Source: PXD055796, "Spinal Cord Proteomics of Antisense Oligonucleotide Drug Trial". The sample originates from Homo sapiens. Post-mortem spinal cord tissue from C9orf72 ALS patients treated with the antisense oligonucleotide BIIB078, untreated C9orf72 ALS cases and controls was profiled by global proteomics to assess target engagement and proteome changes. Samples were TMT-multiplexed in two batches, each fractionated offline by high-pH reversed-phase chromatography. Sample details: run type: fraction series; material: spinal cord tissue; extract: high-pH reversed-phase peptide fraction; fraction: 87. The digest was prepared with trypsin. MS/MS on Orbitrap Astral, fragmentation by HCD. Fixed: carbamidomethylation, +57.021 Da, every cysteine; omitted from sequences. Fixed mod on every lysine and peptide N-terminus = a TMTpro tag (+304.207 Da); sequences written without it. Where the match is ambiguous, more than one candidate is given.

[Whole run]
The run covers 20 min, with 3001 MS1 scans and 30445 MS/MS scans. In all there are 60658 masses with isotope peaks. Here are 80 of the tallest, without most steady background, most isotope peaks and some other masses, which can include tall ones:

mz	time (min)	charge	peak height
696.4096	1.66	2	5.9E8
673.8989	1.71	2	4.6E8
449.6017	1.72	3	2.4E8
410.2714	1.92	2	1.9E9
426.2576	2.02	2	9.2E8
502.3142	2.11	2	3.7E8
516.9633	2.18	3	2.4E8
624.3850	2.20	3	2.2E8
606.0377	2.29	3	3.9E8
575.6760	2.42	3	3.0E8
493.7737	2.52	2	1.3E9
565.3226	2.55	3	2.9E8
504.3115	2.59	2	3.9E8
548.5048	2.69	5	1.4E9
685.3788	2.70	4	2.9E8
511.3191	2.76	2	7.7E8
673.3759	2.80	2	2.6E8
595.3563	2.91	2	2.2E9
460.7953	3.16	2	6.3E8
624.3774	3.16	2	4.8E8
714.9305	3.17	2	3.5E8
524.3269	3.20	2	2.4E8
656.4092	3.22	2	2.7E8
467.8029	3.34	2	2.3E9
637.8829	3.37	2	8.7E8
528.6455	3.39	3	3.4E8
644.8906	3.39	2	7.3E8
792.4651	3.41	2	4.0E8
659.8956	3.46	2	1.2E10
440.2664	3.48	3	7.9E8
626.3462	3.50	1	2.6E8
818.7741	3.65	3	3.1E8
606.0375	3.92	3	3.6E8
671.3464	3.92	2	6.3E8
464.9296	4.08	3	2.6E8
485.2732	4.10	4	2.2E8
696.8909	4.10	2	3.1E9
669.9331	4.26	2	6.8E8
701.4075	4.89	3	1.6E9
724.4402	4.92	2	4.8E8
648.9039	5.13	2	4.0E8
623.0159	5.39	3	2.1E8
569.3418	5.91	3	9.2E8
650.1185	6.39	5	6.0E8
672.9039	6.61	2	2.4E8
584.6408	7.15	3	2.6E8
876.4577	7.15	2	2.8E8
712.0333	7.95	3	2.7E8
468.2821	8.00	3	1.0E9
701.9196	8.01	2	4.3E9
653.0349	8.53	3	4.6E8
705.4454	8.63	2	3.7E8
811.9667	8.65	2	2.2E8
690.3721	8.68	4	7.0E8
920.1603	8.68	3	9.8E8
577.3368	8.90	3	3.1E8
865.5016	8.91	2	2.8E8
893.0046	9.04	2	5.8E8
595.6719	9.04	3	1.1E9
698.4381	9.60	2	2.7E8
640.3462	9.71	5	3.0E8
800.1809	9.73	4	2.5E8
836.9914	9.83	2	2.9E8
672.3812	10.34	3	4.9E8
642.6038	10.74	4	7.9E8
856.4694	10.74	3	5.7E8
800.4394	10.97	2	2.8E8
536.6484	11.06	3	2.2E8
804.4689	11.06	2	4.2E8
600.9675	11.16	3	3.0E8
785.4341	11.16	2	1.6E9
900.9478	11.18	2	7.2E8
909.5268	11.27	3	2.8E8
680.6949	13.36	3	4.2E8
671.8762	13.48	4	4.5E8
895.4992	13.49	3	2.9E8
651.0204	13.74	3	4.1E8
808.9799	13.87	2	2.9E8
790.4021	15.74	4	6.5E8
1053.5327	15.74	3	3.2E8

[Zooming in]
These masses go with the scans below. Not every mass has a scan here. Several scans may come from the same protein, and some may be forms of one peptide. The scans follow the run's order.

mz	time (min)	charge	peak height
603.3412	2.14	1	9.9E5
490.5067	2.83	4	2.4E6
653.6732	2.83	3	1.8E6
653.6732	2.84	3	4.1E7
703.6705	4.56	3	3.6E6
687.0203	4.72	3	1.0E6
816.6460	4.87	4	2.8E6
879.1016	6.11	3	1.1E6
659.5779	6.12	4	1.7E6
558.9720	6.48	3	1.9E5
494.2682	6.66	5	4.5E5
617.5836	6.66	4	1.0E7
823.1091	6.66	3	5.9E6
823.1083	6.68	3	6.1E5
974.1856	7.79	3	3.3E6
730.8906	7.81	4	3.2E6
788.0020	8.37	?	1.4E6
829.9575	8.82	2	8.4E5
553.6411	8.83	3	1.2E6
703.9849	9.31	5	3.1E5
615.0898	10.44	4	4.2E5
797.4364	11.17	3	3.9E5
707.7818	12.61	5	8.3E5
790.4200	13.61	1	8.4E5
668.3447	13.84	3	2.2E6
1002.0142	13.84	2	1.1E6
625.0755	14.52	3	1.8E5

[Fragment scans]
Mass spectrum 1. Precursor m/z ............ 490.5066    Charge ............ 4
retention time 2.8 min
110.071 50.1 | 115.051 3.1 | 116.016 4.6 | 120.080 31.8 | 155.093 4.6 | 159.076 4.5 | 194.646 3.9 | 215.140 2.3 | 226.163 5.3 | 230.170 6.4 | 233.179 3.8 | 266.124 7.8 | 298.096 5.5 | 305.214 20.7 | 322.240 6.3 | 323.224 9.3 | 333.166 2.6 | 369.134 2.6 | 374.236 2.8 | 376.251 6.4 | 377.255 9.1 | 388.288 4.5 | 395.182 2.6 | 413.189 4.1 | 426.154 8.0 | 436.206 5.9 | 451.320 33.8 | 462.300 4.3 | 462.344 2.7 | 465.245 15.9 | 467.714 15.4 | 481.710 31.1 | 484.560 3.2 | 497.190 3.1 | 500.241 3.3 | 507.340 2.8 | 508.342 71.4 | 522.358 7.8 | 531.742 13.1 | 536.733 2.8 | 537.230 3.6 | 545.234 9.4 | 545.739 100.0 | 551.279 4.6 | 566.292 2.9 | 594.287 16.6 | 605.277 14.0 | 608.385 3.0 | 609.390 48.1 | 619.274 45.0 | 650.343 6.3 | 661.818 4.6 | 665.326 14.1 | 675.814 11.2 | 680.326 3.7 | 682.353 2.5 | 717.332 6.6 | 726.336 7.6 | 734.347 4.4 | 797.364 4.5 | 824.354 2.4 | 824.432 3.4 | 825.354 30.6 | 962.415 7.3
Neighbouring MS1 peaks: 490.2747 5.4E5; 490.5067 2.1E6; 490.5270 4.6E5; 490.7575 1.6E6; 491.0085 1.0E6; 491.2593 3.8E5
Proposed peptides:
* CEACHQFITGK [confident]
From: Actin-binding LIM protein 1 (ABLIM1, O14639)
Fragment annotation:
110.071	immonium H
120.080	immonium F
159.076	TG internal
215.140	IT internal
226.163	y1(2+)
266.124	HQ internal
298.096	CH internal
305.214	intact tag
369.134	ACH internal
426.154	CHQ internal
451.320	y1
465.245	b1
481.710	b5(2+)
497.190	ACHQ internal
508.342	y2
536.733	b6-18(2+)
537.230	b6-17(2+)
545.739	b6(2+)
566.292	a2
594.287	b2
609.390	y3
619.274	b7(2+)
665.326	b3
675.814	b8(2+)
717.332	b9-18(2+)
726.336	b9(2+)
797.364	a4
825.354	b4
962.415	b5

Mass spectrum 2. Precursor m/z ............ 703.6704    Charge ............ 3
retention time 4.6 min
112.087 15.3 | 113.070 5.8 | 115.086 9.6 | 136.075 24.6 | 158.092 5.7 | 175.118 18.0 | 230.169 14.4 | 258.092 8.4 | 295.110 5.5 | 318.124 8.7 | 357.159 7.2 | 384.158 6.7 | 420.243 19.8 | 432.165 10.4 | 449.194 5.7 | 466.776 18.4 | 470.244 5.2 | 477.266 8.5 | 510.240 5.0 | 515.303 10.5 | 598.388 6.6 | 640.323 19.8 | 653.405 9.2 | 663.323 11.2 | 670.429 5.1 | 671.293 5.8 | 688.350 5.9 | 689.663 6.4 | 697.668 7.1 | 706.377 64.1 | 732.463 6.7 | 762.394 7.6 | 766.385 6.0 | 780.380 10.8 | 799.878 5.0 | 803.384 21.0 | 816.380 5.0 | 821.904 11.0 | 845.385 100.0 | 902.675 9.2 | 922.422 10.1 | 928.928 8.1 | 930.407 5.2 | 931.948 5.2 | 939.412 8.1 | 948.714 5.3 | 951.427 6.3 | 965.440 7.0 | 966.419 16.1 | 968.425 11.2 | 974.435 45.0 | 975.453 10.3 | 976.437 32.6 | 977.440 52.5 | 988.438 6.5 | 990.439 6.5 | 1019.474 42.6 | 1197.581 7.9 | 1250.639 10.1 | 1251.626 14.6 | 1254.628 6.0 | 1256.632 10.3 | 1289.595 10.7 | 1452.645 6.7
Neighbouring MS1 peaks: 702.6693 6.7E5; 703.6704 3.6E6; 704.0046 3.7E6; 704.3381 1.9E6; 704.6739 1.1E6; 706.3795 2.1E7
Proposed peptides:
* DGYYMRPCVLTNCR [confident]
From: 4-trimethylaminobutyraldehyde dehydrogenase (ALDH9A1, P49189)
Fragment annotation:
112.087	immonium R-17
136.075	immonium Y
158.092	y1-17
175.118	y1
258.092	PC internal
295.110	YM internal
318.124	y2-17
357.159	PCV internal
420.243	b1
432.165	y3-17
449.194	y3
470.244	PCVL internal
477.266	b2
510.240	y8(2+)
640.323	b3
663.323	y5
697.668	precursor-18(3+)
762.394	y6
780.380	b10(2+)
803.384	b4
821.904	b11-18(2+)
845.385	y13(2+)
922.422	y7
1019.474	y8
1289.595	y10-17
1452.645	y11-17

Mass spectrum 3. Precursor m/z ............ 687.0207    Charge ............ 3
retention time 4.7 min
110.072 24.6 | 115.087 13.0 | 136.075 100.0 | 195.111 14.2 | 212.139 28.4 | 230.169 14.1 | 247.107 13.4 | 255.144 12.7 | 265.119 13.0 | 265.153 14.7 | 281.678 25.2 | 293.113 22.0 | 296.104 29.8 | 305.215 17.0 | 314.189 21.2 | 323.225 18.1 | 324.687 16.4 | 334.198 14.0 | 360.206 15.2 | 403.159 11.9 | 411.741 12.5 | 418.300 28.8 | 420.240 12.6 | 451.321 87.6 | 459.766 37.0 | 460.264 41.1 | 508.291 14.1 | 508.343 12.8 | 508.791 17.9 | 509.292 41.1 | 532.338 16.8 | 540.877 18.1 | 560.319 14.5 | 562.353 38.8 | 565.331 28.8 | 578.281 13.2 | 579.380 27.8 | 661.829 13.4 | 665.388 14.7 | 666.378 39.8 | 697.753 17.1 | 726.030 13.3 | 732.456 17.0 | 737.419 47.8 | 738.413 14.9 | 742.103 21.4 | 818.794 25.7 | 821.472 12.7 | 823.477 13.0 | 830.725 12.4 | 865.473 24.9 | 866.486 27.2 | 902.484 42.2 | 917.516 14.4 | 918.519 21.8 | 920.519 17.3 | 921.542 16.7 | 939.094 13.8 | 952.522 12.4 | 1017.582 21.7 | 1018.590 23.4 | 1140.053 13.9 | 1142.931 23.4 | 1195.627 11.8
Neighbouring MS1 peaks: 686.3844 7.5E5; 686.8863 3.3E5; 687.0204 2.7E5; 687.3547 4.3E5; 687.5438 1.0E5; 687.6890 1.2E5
Proposed peptides:
* IM[Oxidation]TAQYECYQK [confident]
From: Calcitonin gene-related peptide type 1 receptor (CALCRL, Q16602)
Fragment annotation:
136.075	immonium Y
281.678	y2-17(2+)
305.215	intact tag
418.300	b1
451.321	y1
562.353	y2-17
565.331	b2
579.380	y2
661.829	y7(2+)
666.378	b3
737.419	b4
865.473	b5
902.484	y4

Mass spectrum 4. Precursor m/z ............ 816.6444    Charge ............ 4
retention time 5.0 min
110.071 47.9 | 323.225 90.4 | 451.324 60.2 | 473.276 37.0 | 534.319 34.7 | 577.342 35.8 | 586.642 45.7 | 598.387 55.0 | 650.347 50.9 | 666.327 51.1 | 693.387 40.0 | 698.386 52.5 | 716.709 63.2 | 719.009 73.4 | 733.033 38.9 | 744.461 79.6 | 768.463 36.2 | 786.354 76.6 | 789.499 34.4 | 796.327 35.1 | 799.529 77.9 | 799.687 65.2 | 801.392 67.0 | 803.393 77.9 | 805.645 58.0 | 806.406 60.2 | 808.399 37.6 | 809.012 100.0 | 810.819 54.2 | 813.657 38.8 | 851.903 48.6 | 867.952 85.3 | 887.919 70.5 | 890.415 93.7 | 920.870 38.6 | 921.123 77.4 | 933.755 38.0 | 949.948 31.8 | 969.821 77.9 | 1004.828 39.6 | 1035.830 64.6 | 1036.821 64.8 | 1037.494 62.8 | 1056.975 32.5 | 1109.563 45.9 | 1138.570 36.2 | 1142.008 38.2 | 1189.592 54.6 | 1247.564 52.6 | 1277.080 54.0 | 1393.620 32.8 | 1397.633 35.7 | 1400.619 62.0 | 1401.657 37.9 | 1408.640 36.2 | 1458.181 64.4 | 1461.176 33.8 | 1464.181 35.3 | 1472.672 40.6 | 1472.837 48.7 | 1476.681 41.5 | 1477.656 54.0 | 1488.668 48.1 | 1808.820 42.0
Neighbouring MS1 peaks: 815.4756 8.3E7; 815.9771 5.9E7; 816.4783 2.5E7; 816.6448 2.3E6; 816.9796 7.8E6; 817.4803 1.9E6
Proposed peptides: unknown

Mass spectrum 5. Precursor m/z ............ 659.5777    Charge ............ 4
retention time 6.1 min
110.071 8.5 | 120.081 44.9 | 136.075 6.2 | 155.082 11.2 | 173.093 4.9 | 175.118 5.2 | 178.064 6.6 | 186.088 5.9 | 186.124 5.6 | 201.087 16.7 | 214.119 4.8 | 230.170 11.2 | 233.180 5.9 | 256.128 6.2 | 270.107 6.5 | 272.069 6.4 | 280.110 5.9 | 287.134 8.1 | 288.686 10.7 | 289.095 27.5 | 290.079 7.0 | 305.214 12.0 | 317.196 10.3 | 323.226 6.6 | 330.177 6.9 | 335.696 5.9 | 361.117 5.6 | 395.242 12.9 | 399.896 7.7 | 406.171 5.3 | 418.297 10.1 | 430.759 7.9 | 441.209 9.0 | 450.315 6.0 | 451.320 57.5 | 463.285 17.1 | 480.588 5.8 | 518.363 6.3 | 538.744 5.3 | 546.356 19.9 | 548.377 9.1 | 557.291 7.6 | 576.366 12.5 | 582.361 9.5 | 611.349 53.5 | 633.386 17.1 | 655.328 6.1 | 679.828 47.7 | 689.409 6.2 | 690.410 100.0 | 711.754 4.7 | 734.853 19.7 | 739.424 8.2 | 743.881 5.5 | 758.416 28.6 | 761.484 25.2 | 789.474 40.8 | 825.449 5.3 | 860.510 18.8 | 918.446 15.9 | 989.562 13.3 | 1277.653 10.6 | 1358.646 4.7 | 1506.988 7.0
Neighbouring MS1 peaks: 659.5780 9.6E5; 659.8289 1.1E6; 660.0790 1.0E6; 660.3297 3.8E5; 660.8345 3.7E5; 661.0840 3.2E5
Proposed peptides:
* GTLGGVAECQPGTGQCFCK [confident]
From: Laminin subunit alpha-5 (LAMA5, O15230)
Fragment annotation:
120.081	immonium F
155.082	PG internal
173.093	AE-28 internal
186.088	GQ internal
201.087	AE internal
214.119	GGV internal
256.128	PGT internal
272.069	EC-18 internal
287.134	TGQ internal
289.095	CQ internal
290.079	EC internal
305.214	intact tag
361.117	AEC internal
441.209	PGTGQ internal
451.320	y1
463.285	b2
548.377	a3
576.366	b3
611.349	y2
633.386	b4
655.328	precursor-17(4+)
679.828	y9(2+)
690.410	b5
734.853	y10-18(2+)
758.416	y3
761.484	a6
789.474	b6
860.510	b7
918.446	y4
989.562	b8
1277.653	b10
1358.646	y9

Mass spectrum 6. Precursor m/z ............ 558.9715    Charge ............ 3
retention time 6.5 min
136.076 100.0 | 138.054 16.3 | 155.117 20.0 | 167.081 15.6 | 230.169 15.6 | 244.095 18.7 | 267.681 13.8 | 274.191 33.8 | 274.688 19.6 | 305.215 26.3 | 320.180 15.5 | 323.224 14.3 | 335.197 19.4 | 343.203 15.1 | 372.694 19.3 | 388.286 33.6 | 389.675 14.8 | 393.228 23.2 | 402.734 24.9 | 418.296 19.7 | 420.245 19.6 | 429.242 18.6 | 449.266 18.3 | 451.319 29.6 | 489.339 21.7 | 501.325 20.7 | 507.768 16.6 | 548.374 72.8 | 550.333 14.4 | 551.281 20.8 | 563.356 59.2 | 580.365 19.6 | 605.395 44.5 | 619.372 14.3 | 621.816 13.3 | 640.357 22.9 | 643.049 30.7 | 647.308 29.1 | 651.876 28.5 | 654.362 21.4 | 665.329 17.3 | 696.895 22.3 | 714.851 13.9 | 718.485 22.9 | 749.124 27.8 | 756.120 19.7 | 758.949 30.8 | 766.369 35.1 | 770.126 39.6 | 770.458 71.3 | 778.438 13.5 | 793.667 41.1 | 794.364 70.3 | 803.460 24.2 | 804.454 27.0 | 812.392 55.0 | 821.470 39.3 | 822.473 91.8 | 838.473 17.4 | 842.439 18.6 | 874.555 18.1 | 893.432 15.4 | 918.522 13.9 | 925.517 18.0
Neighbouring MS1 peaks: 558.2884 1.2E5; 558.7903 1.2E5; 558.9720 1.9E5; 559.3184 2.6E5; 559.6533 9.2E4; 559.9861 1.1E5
Proposed peptides:
* DMNEVLAM[Oxidation]K [probable]
From: Ankyrin repeat and MYND domain-containing protein 2 (ANKMY2, Q8IV38)
Fragment annotation:
305.215	intact tag
335.197	y3(2+)
420.245	b1
451.319	y1
551.281	b2
605.395	y3-64
647.308	b3-18
665.329	b3
766.369	a4
794.364	b4
893.432	b5

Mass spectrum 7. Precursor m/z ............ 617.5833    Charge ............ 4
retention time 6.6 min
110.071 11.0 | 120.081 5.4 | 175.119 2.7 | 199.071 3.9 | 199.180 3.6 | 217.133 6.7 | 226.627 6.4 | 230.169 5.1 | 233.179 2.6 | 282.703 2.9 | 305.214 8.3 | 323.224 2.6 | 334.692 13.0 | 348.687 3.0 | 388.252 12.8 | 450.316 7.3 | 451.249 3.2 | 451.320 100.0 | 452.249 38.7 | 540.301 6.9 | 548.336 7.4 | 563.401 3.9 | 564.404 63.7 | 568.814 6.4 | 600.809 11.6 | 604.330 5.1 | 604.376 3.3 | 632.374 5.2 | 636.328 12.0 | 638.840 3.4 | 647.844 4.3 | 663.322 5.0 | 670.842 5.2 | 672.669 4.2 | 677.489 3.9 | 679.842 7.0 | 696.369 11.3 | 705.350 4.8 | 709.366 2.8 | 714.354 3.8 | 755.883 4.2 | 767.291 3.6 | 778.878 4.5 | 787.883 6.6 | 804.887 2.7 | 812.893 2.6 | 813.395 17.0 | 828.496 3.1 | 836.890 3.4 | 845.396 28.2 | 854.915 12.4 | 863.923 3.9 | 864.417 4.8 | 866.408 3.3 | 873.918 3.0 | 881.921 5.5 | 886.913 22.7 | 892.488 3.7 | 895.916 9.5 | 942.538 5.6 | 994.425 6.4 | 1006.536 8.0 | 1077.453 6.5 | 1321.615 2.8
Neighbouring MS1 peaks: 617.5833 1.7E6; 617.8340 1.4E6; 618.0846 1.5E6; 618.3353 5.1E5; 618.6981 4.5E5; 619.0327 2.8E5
Proposed peptides:
* M[Oxidation]PFPVNHGASSEDTLLK [confident]
From: Ubiquitin carboxyl-terminal hydrolase isozyme L1 (UCHL1, P09936)
Fragment annotation:
110.071	immonium H
120.081	immonium F
282.703	y2(2+)
305.214	intact tag
451.320	y1
452.249	b1
564.404	y2
600.809	b8(2+)
632.374	b3-64
636.328	b9(2+)
670.842	b10-18(2+)
677.489	y3
679.842	b10(2+)
696.369	b3
714.354	b11-18(2+)
778.878	b12-18(2+)
787.883	b12(2+)
828.496	b5-64
836.890	b13-17(2+)
845.396	b13(2+)
886.913	b14-18(2+)
892.488	b5
895.916	b14(2+)
942.538	b6-64
1006.536	b6

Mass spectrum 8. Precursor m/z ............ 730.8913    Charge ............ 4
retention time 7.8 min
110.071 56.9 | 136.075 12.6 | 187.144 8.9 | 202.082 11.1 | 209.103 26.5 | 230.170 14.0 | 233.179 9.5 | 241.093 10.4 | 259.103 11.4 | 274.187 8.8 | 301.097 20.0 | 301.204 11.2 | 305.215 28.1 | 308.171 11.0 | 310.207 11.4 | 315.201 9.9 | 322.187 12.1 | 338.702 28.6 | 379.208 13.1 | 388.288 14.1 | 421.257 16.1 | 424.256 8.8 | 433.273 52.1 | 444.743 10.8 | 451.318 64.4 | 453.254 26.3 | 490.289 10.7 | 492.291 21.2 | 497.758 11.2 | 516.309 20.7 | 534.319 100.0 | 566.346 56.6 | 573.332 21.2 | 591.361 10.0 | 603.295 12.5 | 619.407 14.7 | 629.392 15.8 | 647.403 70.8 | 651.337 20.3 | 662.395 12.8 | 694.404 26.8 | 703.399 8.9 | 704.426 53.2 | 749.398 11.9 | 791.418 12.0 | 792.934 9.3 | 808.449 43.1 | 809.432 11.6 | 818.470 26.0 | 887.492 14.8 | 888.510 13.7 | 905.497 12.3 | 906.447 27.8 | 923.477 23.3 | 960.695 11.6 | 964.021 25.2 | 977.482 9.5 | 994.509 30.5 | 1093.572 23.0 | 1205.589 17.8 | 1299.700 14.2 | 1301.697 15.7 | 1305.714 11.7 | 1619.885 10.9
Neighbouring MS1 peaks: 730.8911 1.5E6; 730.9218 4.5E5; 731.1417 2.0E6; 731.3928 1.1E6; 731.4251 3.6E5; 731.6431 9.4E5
Proposed peptides:
* QTIGNSCGTIGLIHAVAN[Deamidated]NQDK [possible]
* QTIGNSCGTIGLIHAVANN[Deamidated]QDK [possible]
Too few site-determining ions to place the modification firmly.
From: Ubiquitin carboxyl-terminal hydrolase isozyme L1 (UCHL1, P09936)
Fragment annotation (best match):
110.071	immonium H
202.082	NS internal
209.103	HA internal
241.093	GNS-18 internal
259.103	GNS internal
305.215	intact tag
308.171	HAV internal
322.187	IHA internal
338.702	y3-18(2+)
379.208	HAVA internal
421.257	GLIH internal
433.273	b1
451.318	y1
497.758	y6(2+)
516.309	b2-18
534.319	b2
566.346	y2
619.407	a3
629.392	b3-18
647.403	b3
651.337	y9(2+)
694.404	y3
704.426	b4
791.418	y4-17
792.934	y12(2+)
808.449	y4
818.470	b5
887.492	b6-18
905.497	b6
906.447	y5-17
923.477	y5
964.021	b16(2+)
977.482	y6-17
994.509	y6
1093.572	y7
1205.589	b9-18
1619.885	b13

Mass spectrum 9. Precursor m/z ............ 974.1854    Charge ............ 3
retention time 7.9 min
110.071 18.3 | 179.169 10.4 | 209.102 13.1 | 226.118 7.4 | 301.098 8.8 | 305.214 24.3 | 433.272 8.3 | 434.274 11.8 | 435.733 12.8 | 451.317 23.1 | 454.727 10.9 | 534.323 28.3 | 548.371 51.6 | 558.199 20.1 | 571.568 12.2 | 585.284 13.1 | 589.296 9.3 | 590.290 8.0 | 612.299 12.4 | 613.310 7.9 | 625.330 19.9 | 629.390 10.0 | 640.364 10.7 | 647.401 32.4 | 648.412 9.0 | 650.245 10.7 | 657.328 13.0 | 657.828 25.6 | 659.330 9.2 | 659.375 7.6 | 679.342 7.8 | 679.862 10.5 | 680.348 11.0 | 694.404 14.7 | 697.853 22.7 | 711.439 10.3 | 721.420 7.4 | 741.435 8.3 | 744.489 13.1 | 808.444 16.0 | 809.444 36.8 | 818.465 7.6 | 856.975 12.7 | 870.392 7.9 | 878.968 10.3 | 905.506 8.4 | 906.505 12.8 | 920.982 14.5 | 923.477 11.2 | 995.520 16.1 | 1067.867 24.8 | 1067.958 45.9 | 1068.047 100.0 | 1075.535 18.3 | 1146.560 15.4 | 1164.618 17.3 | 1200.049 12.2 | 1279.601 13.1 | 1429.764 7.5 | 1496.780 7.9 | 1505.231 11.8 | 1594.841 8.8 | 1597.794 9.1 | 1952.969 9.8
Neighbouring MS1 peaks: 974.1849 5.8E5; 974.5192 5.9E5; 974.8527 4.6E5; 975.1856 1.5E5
Proposed peptides:
* QTIGNSCGTIGLIHAVAN[Deamidated]NQDK [likely]
* QTIGNSCGTIGLIHAVANN[Deamidated]QDK [unlikely]
Too few site-determining ions to place the modification firmly.
From: Ubiquitin carboxyl-terminal hydrolase isozyme L1 (UCHL1, P09936)
Fragment annotation (best match):
110.071	immonium H
305.214	intact tag
433.272	b1
451.317	y1
534.323	b2
629.390	b3-18
647.401	b3
694.404	y3
808.444	y4
818.465	b5
878.968	b14(2+)
905.506	b6
923.477	y5
1164.618	y8

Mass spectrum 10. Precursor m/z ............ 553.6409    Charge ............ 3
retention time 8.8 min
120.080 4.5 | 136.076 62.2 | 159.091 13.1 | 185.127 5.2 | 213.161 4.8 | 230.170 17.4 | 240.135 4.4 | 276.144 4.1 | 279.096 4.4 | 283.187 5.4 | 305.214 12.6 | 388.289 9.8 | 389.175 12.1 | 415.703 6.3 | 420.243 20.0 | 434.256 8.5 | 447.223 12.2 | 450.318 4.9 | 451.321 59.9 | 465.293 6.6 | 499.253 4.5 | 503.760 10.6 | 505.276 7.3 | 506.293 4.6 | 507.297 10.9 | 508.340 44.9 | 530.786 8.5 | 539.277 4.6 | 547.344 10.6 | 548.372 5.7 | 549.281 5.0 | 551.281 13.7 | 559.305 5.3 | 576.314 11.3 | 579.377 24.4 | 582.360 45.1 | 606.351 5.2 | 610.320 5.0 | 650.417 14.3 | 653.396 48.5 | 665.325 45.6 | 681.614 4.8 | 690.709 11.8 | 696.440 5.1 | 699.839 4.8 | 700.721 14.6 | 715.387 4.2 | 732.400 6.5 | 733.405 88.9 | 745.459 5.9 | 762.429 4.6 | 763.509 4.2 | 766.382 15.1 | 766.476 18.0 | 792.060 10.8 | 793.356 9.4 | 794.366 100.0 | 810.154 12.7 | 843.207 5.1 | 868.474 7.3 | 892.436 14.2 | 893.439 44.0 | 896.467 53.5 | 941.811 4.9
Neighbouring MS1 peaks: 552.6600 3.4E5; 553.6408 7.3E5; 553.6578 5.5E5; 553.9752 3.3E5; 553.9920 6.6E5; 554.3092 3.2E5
Against scan 6, this peptide measures about 15.99 Da lighter. Shared peaks include scan 6's b1, b2, b3, b4, b5 and y1.
Proposed peptides:
* DMNEVLAMK [confident]
From: Ankyrin repeat and MYND domain-containing protein 2 (ANKMY2, Q8IV38)
Fragment annotation:
305.214	intact tag
420.243	b1
451.321	y1
551.281	b2
582.360	y2
653.396	y3
665.325	b3
766.476	y4
794.366	b4
893.439	b5

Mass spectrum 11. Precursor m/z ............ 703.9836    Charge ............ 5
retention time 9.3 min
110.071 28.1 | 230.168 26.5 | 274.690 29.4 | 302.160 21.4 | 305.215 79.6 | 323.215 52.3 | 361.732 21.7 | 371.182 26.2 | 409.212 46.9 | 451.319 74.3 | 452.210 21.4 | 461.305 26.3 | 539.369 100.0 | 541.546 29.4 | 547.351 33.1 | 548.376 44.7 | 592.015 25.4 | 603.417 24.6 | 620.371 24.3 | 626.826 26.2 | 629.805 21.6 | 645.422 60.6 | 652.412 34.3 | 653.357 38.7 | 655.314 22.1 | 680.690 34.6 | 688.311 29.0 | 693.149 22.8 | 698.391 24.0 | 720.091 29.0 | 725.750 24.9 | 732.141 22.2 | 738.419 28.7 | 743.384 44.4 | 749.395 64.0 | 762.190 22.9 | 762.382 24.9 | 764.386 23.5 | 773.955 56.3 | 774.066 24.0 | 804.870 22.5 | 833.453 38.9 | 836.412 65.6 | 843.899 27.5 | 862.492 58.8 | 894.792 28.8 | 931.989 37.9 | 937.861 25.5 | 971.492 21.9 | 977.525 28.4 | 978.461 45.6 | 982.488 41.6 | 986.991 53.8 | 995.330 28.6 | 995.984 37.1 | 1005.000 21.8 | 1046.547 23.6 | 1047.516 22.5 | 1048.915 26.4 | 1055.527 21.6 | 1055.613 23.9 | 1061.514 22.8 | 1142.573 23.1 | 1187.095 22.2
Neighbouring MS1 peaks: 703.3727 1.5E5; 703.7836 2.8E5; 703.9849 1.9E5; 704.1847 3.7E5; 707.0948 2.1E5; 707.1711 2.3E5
Proposed peptides:
* ESVELPLTHPEYYEEM[Oxidation]GIKPPK via the M+1 peak [likely]
* ESVELP[Oxidation]LTHPEYYEEMGIKPPK via the M+1 peak [unlikely]
* ESVELPLTHP[Oxidation]EYYEEMGIKPPK via the M+1 peak [unlikely]
Too few site-determining ions to place the modification firmly.
From: 26S proteasome regulatory subunit 4 (PSMC1, P62191)
Fragment annotation (best match):
110.071	immonium H
274.690	y2(2+)
305.215	intact tag
323.215	y3(2+)
451.319	y1
539.369	y4(2+)
548.376	y2
603.417	GIK internal
645.422	y3
749.395	b4
862.492	b5
931.989	b13(2+)

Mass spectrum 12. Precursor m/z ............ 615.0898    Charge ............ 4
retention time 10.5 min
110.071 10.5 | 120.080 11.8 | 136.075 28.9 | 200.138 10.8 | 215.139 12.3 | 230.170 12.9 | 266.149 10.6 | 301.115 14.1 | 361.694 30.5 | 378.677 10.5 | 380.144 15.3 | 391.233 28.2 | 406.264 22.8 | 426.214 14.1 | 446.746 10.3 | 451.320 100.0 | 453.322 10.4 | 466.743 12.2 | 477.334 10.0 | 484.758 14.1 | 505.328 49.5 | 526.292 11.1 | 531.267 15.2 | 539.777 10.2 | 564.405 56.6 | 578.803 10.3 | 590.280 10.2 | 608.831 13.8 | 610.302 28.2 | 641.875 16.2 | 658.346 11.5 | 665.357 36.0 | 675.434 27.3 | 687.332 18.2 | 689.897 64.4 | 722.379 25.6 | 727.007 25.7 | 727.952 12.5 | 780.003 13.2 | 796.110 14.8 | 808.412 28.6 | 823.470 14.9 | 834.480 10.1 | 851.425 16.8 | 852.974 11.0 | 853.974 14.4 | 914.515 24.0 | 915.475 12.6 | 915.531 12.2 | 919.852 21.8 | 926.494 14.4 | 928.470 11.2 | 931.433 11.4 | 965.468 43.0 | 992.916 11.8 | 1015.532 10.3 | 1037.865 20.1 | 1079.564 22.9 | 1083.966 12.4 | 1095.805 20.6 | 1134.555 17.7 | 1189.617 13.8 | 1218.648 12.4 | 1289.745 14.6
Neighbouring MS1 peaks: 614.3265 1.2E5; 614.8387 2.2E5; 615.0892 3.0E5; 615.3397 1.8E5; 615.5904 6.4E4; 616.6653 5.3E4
Proposed peptides:
* TVCGENLPPLTYDQLK via the M+1 peak [confident]
From: Lanosterol 14-alpha demethylase (CYP51A1, Q16850)
Fragment annotation:
136.075	immonium Y
301.115	GEN internal
380.144	TYD internal
406.264	b1
451.320	y1
477.334	a2
505.328	b2
564.405	y2
590.280	PLTYD internal
665.357	b3
675.434	y3-17
687.332	PPLTYD internal
689.897	y9(2+)
722.379	b4
851.425	b5
965.468	b6

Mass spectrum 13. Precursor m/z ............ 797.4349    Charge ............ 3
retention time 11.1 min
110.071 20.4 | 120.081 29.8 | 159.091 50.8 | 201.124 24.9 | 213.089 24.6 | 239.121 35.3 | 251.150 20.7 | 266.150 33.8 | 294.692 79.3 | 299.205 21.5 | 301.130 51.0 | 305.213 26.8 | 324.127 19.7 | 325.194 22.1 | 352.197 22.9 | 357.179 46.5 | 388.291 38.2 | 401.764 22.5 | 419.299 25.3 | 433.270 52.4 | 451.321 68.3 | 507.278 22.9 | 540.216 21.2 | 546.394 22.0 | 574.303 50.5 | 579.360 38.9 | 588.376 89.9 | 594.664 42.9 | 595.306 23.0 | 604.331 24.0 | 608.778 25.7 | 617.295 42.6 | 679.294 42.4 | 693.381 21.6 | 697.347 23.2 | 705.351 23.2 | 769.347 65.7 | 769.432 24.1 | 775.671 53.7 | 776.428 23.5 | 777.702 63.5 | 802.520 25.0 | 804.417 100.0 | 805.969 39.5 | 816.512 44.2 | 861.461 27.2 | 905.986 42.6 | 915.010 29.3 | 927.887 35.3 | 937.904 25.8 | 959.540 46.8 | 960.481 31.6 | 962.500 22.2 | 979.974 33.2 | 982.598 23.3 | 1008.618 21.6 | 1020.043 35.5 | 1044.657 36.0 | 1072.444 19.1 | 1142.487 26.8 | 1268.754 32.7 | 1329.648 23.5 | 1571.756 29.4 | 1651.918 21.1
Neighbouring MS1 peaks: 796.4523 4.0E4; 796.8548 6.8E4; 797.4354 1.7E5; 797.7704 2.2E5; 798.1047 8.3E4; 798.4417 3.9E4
Proposed peptides:
* QENQWNELLETLHK [confident]
From: DENN domain-containing protein 1A (DENND1A, Q8TEH3)
Fragment annotation:
110.071	immonium H
159.091	immonium W
294.692	y2(2+)
305.213	intact tag
352.197	TLH internal
357.179	NEL internal
401.764	y4(2+)
433.270	b1
451.321	y1
579.360	y7(2+)
588.376	y2
776.428	a4
802.520	y4
804.417	b4
905.986	y12-18(2+)
915.010	y12(2+)
1044.657	y6
1268.754	y8-18
1329.648	b8-17
1571.756	b10-17

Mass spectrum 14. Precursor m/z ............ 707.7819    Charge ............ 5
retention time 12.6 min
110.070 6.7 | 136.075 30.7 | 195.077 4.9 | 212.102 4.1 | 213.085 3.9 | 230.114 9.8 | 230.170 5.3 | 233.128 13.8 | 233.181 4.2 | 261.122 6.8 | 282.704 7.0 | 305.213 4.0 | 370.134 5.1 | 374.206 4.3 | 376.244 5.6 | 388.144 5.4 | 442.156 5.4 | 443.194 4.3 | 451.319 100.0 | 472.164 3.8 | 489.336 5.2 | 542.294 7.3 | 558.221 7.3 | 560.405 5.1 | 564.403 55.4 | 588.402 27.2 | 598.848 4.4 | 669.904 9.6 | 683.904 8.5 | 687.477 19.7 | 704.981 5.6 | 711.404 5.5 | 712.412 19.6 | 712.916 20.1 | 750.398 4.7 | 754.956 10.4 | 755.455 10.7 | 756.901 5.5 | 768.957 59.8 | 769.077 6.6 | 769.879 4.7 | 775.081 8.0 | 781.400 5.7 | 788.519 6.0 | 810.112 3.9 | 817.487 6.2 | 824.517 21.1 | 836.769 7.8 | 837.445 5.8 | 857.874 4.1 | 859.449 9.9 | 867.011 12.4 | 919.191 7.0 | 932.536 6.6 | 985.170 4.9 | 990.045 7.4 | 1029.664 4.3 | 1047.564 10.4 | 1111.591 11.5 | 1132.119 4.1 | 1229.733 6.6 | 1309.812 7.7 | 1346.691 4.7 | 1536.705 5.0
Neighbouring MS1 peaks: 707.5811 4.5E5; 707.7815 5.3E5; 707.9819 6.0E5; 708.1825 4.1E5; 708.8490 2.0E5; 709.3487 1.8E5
Proposed peptides:
* ALVVTIQEAHGLPVMDDQTQGSDPYIK via the M+1 peak [confident]
From: Synaptotagmin-11 (SYT11, Q9BT88)
Fragment annotation:
110.070	immonium H
136.075	immonium Y
212.102	QT-18 internal
213.085	DP internal
230.114	QT internal
233.128	PY-28 internal
261.122	PY internal
282.704	y2(2+)
305.213	intact tag
374.206	PYI internal
376.244	b1
388.144	QGSD internal
443.194	PVMD internal
451.319	y1
489.336	b2
542.294	y7(2+)
558.221	PVMDD internal
560.405	a3
564.403	y2
588.402	b3
683.904	b10(2+)
687.477	b4
712.412	b11(2+)
712.916	b11(2+) isotope
768.957	b12(2+)
769.879	y11-17(2+)
788.519	b5
817.487	b13(2+)
824.517	y4
867.011	b14(2+)
932.536	b15(2+)
990.045	b16(2+)
1029.664	b7
1047.564	b17(2+)
1111.591	b18(2+)
1229.733	b9
1346.691	b23-18(2+)

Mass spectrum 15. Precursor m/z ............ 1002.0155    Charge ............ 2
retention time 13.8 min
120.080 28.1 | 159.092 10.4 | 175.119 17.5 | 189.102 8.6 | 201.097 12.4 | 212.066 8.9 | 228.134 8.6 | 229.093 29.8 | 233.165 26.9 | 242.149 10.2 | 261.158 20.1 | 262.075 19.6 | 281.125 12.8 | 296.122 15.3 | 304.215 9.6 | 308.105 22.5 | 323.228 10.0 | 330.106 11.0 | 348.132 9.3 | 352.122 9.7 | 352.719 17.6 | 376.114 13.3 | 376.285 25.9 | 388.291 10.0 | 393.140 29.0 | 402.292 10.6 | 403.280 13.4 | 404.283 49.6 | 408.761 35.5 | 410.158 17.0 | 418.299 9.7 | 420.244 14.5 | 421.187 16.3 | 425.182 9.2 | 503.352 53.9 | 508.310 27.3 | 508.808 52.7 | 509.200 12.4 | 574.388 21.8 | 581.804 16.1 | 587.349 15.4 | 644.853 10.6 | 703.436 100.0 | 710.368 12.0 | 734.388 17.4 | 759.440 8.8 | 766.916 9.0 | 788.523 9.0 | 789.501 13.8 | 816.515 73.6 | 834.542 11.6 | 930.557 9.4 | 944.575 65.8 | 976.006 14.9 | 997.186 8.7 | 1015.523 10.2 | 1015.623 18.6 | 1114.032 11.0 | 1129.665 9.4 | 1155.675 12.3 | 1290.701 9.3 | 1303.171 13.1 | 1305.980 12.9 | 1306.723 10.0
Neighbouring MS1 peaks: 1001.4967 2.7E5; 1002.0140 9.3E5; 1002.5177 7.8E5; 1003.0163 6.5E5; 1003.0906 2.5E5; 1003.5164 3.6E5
Proposed peptides:
* VVAELQAGTCFINNY [confident]
From: 4-trimethylaminobutyraldehyde dehydrogenase (ALDH9A1, P49189)
Fragment annotation:
120.080	immonium F
296.122	y2
376.285	a1
393.140	y3-17
404.283	b1
503.352	b2
574.388	b3
703.436	b4
788.523	a5
816.515	b5
944.575	b6
1155.675	b9-18

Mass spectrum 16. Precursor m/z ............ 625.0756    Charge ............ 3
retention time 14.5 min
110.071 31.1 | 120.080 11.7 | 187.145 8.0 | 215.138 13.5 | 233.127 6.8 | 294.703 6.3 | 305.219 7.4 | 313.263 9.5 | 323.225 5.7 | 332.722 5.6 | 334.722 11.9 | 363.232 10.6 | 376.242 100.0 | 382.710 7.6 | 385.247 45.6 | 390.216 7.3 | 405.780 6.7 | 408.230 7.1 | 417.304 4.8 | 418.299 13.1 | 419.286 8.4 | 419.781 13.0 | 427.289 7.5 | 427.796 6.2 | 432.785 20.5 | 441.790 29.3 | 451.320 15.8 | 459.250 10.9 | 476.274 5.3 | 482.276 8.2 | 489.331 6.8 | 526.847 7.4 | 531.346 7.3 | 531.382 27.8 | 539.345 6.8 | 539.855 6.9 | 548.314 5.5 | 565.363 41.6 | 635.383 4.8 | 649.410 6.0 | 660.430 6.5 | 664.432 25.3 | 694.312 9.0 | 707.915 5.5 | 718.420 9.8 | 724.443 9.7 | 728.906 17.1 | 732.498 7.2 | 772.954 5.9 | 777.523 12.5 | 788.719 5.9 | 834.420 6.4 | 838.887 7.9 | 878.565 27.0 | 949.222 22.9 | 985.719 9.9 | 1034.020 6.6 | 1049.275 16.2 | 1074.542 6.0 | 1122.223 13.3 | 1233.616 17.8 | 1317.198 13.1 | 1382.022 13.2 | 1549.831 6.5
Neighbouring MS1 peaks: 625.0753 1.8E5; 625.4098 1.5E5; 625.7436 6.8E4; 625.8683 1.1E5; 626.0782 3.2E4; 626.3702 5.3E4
Proposed peptides:
* ILHTLLTLVNK [confident]
From: Neurofibromin (NF1, P21359)
Fragment annotation:
110.071	immonium H
187.145	TL-28 internal
215.138	TL internal
332.722	y3(2+)
334.722	b3(2+)
376.242	b4-18(2+)
385.247	b4(2+)
418.299	b1
427.289	LTLV internal
432.785	b5-18(2+)
441.790	b5(2+)
451.320	y1
489.331	b6-18(2+)
531.382	b2
539.855	b7-18(2+)
565.363	y2
664.432	y3
777.523	y4
878.565	y5

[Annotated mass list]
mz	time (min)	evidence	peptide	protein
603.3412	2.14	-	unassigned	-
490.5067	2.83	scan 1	CEACHQFITGK	ABLIM1
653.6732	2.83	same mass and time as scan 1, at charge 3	CEACHQFITGK	ABLIM1
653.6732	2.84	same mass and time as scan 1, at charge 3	CEACHQFITGK	ABLIM1
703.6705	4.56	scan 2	DGYYMRPCVLTNCR	ALDH9A1
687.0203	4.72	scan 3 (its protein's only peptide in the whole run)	IM[Oxidation]TAQYECYQK	CALCRL (rests on one peptide)
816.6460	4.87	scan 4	unassigned	-
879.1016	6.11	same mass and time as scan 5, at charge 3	GTLGGVAECQPGTGQCFCK	LAMA5
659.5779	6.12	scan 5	GTLGGVAECQPGTGQCFCK	LAMA5
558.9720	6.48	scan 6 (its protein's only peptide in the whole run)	DMNEVLAM[Oxidation]K	ANKMY2 (rests on one peptide)
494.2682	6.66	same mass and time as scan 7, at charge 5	M[Oxidation]PFPVNHGASSEDTLLK	UCHL1
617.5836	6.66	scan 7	M[Oxidation]PFPVNHGASSEDTLLK	UCHL1
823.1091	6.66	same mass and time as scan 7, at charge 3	M[Oxidation]PFPVNHGASSEDTLLK	UCHL1
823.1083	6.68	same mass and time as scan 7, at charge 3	M[Oxidation]PFPVNHGASSEDTLLK	UCHL1
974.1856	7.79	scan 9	QTIGNSCGTIGLIHAVAN[Deamidated]NQDK (site uncertain)	UCHL1
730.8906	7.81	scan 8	QTIGNSCGTIGLIHAVAN[Deamidated]NQDK (site uncertain)	UCHL1
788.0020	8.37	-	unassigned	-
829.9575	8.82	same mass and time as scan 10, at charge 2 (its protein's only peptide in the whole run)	DMNEVLAMK	ANKMY2 (rests on one peptide)
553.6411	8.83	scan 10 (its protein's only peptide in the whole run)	DMNEVLAMK	ANKMY2 (rests on one peptide)
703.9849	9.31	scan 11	ESVELPLTHPEYYEEM[Oxidation]GIKPPK via the M+1 peak (site uncertain)	PSMC1
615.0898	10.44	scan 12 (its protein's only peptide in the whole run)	TVCGENLPPLTYDQLK via the M+1 peak	CYP51A1 (rests on one peptide)
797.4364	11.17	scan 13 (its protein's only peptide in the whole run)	QENQWNELLETLHK	DENND1A (rests on one peptide)
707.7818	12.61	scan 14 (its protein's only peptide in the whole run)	ALVVTIQEAHGLPVMDDQTQGSDPYIK via the M+1 peak	SYT11 (rests on one peptide)
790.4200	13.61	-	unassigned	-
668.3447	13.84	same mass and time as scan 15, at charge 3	VVAELQAGTCFINNY	ALDH9A1
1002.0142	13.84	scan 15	VVAELQAGTCFINNY	ALDH9A1
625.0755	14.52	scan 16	ILHTLLTLVNK	NF1

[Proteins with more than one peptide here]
- Scans 2 and 15: 2 peptides of 4-trimethylaminobutyraldehyde dehydrogenase (ALDH9A1, P49189). These scans cover residues 369-382 and 434-448 of its 494 residues.
- Scans 7, 8 and 9: 2 peptides of Ubiquitin carboxyl-terminal hydrolase isozyme L1 (UCHL1, P09936). These scans cover residues 84-105 and 179-195 of its 223 residues.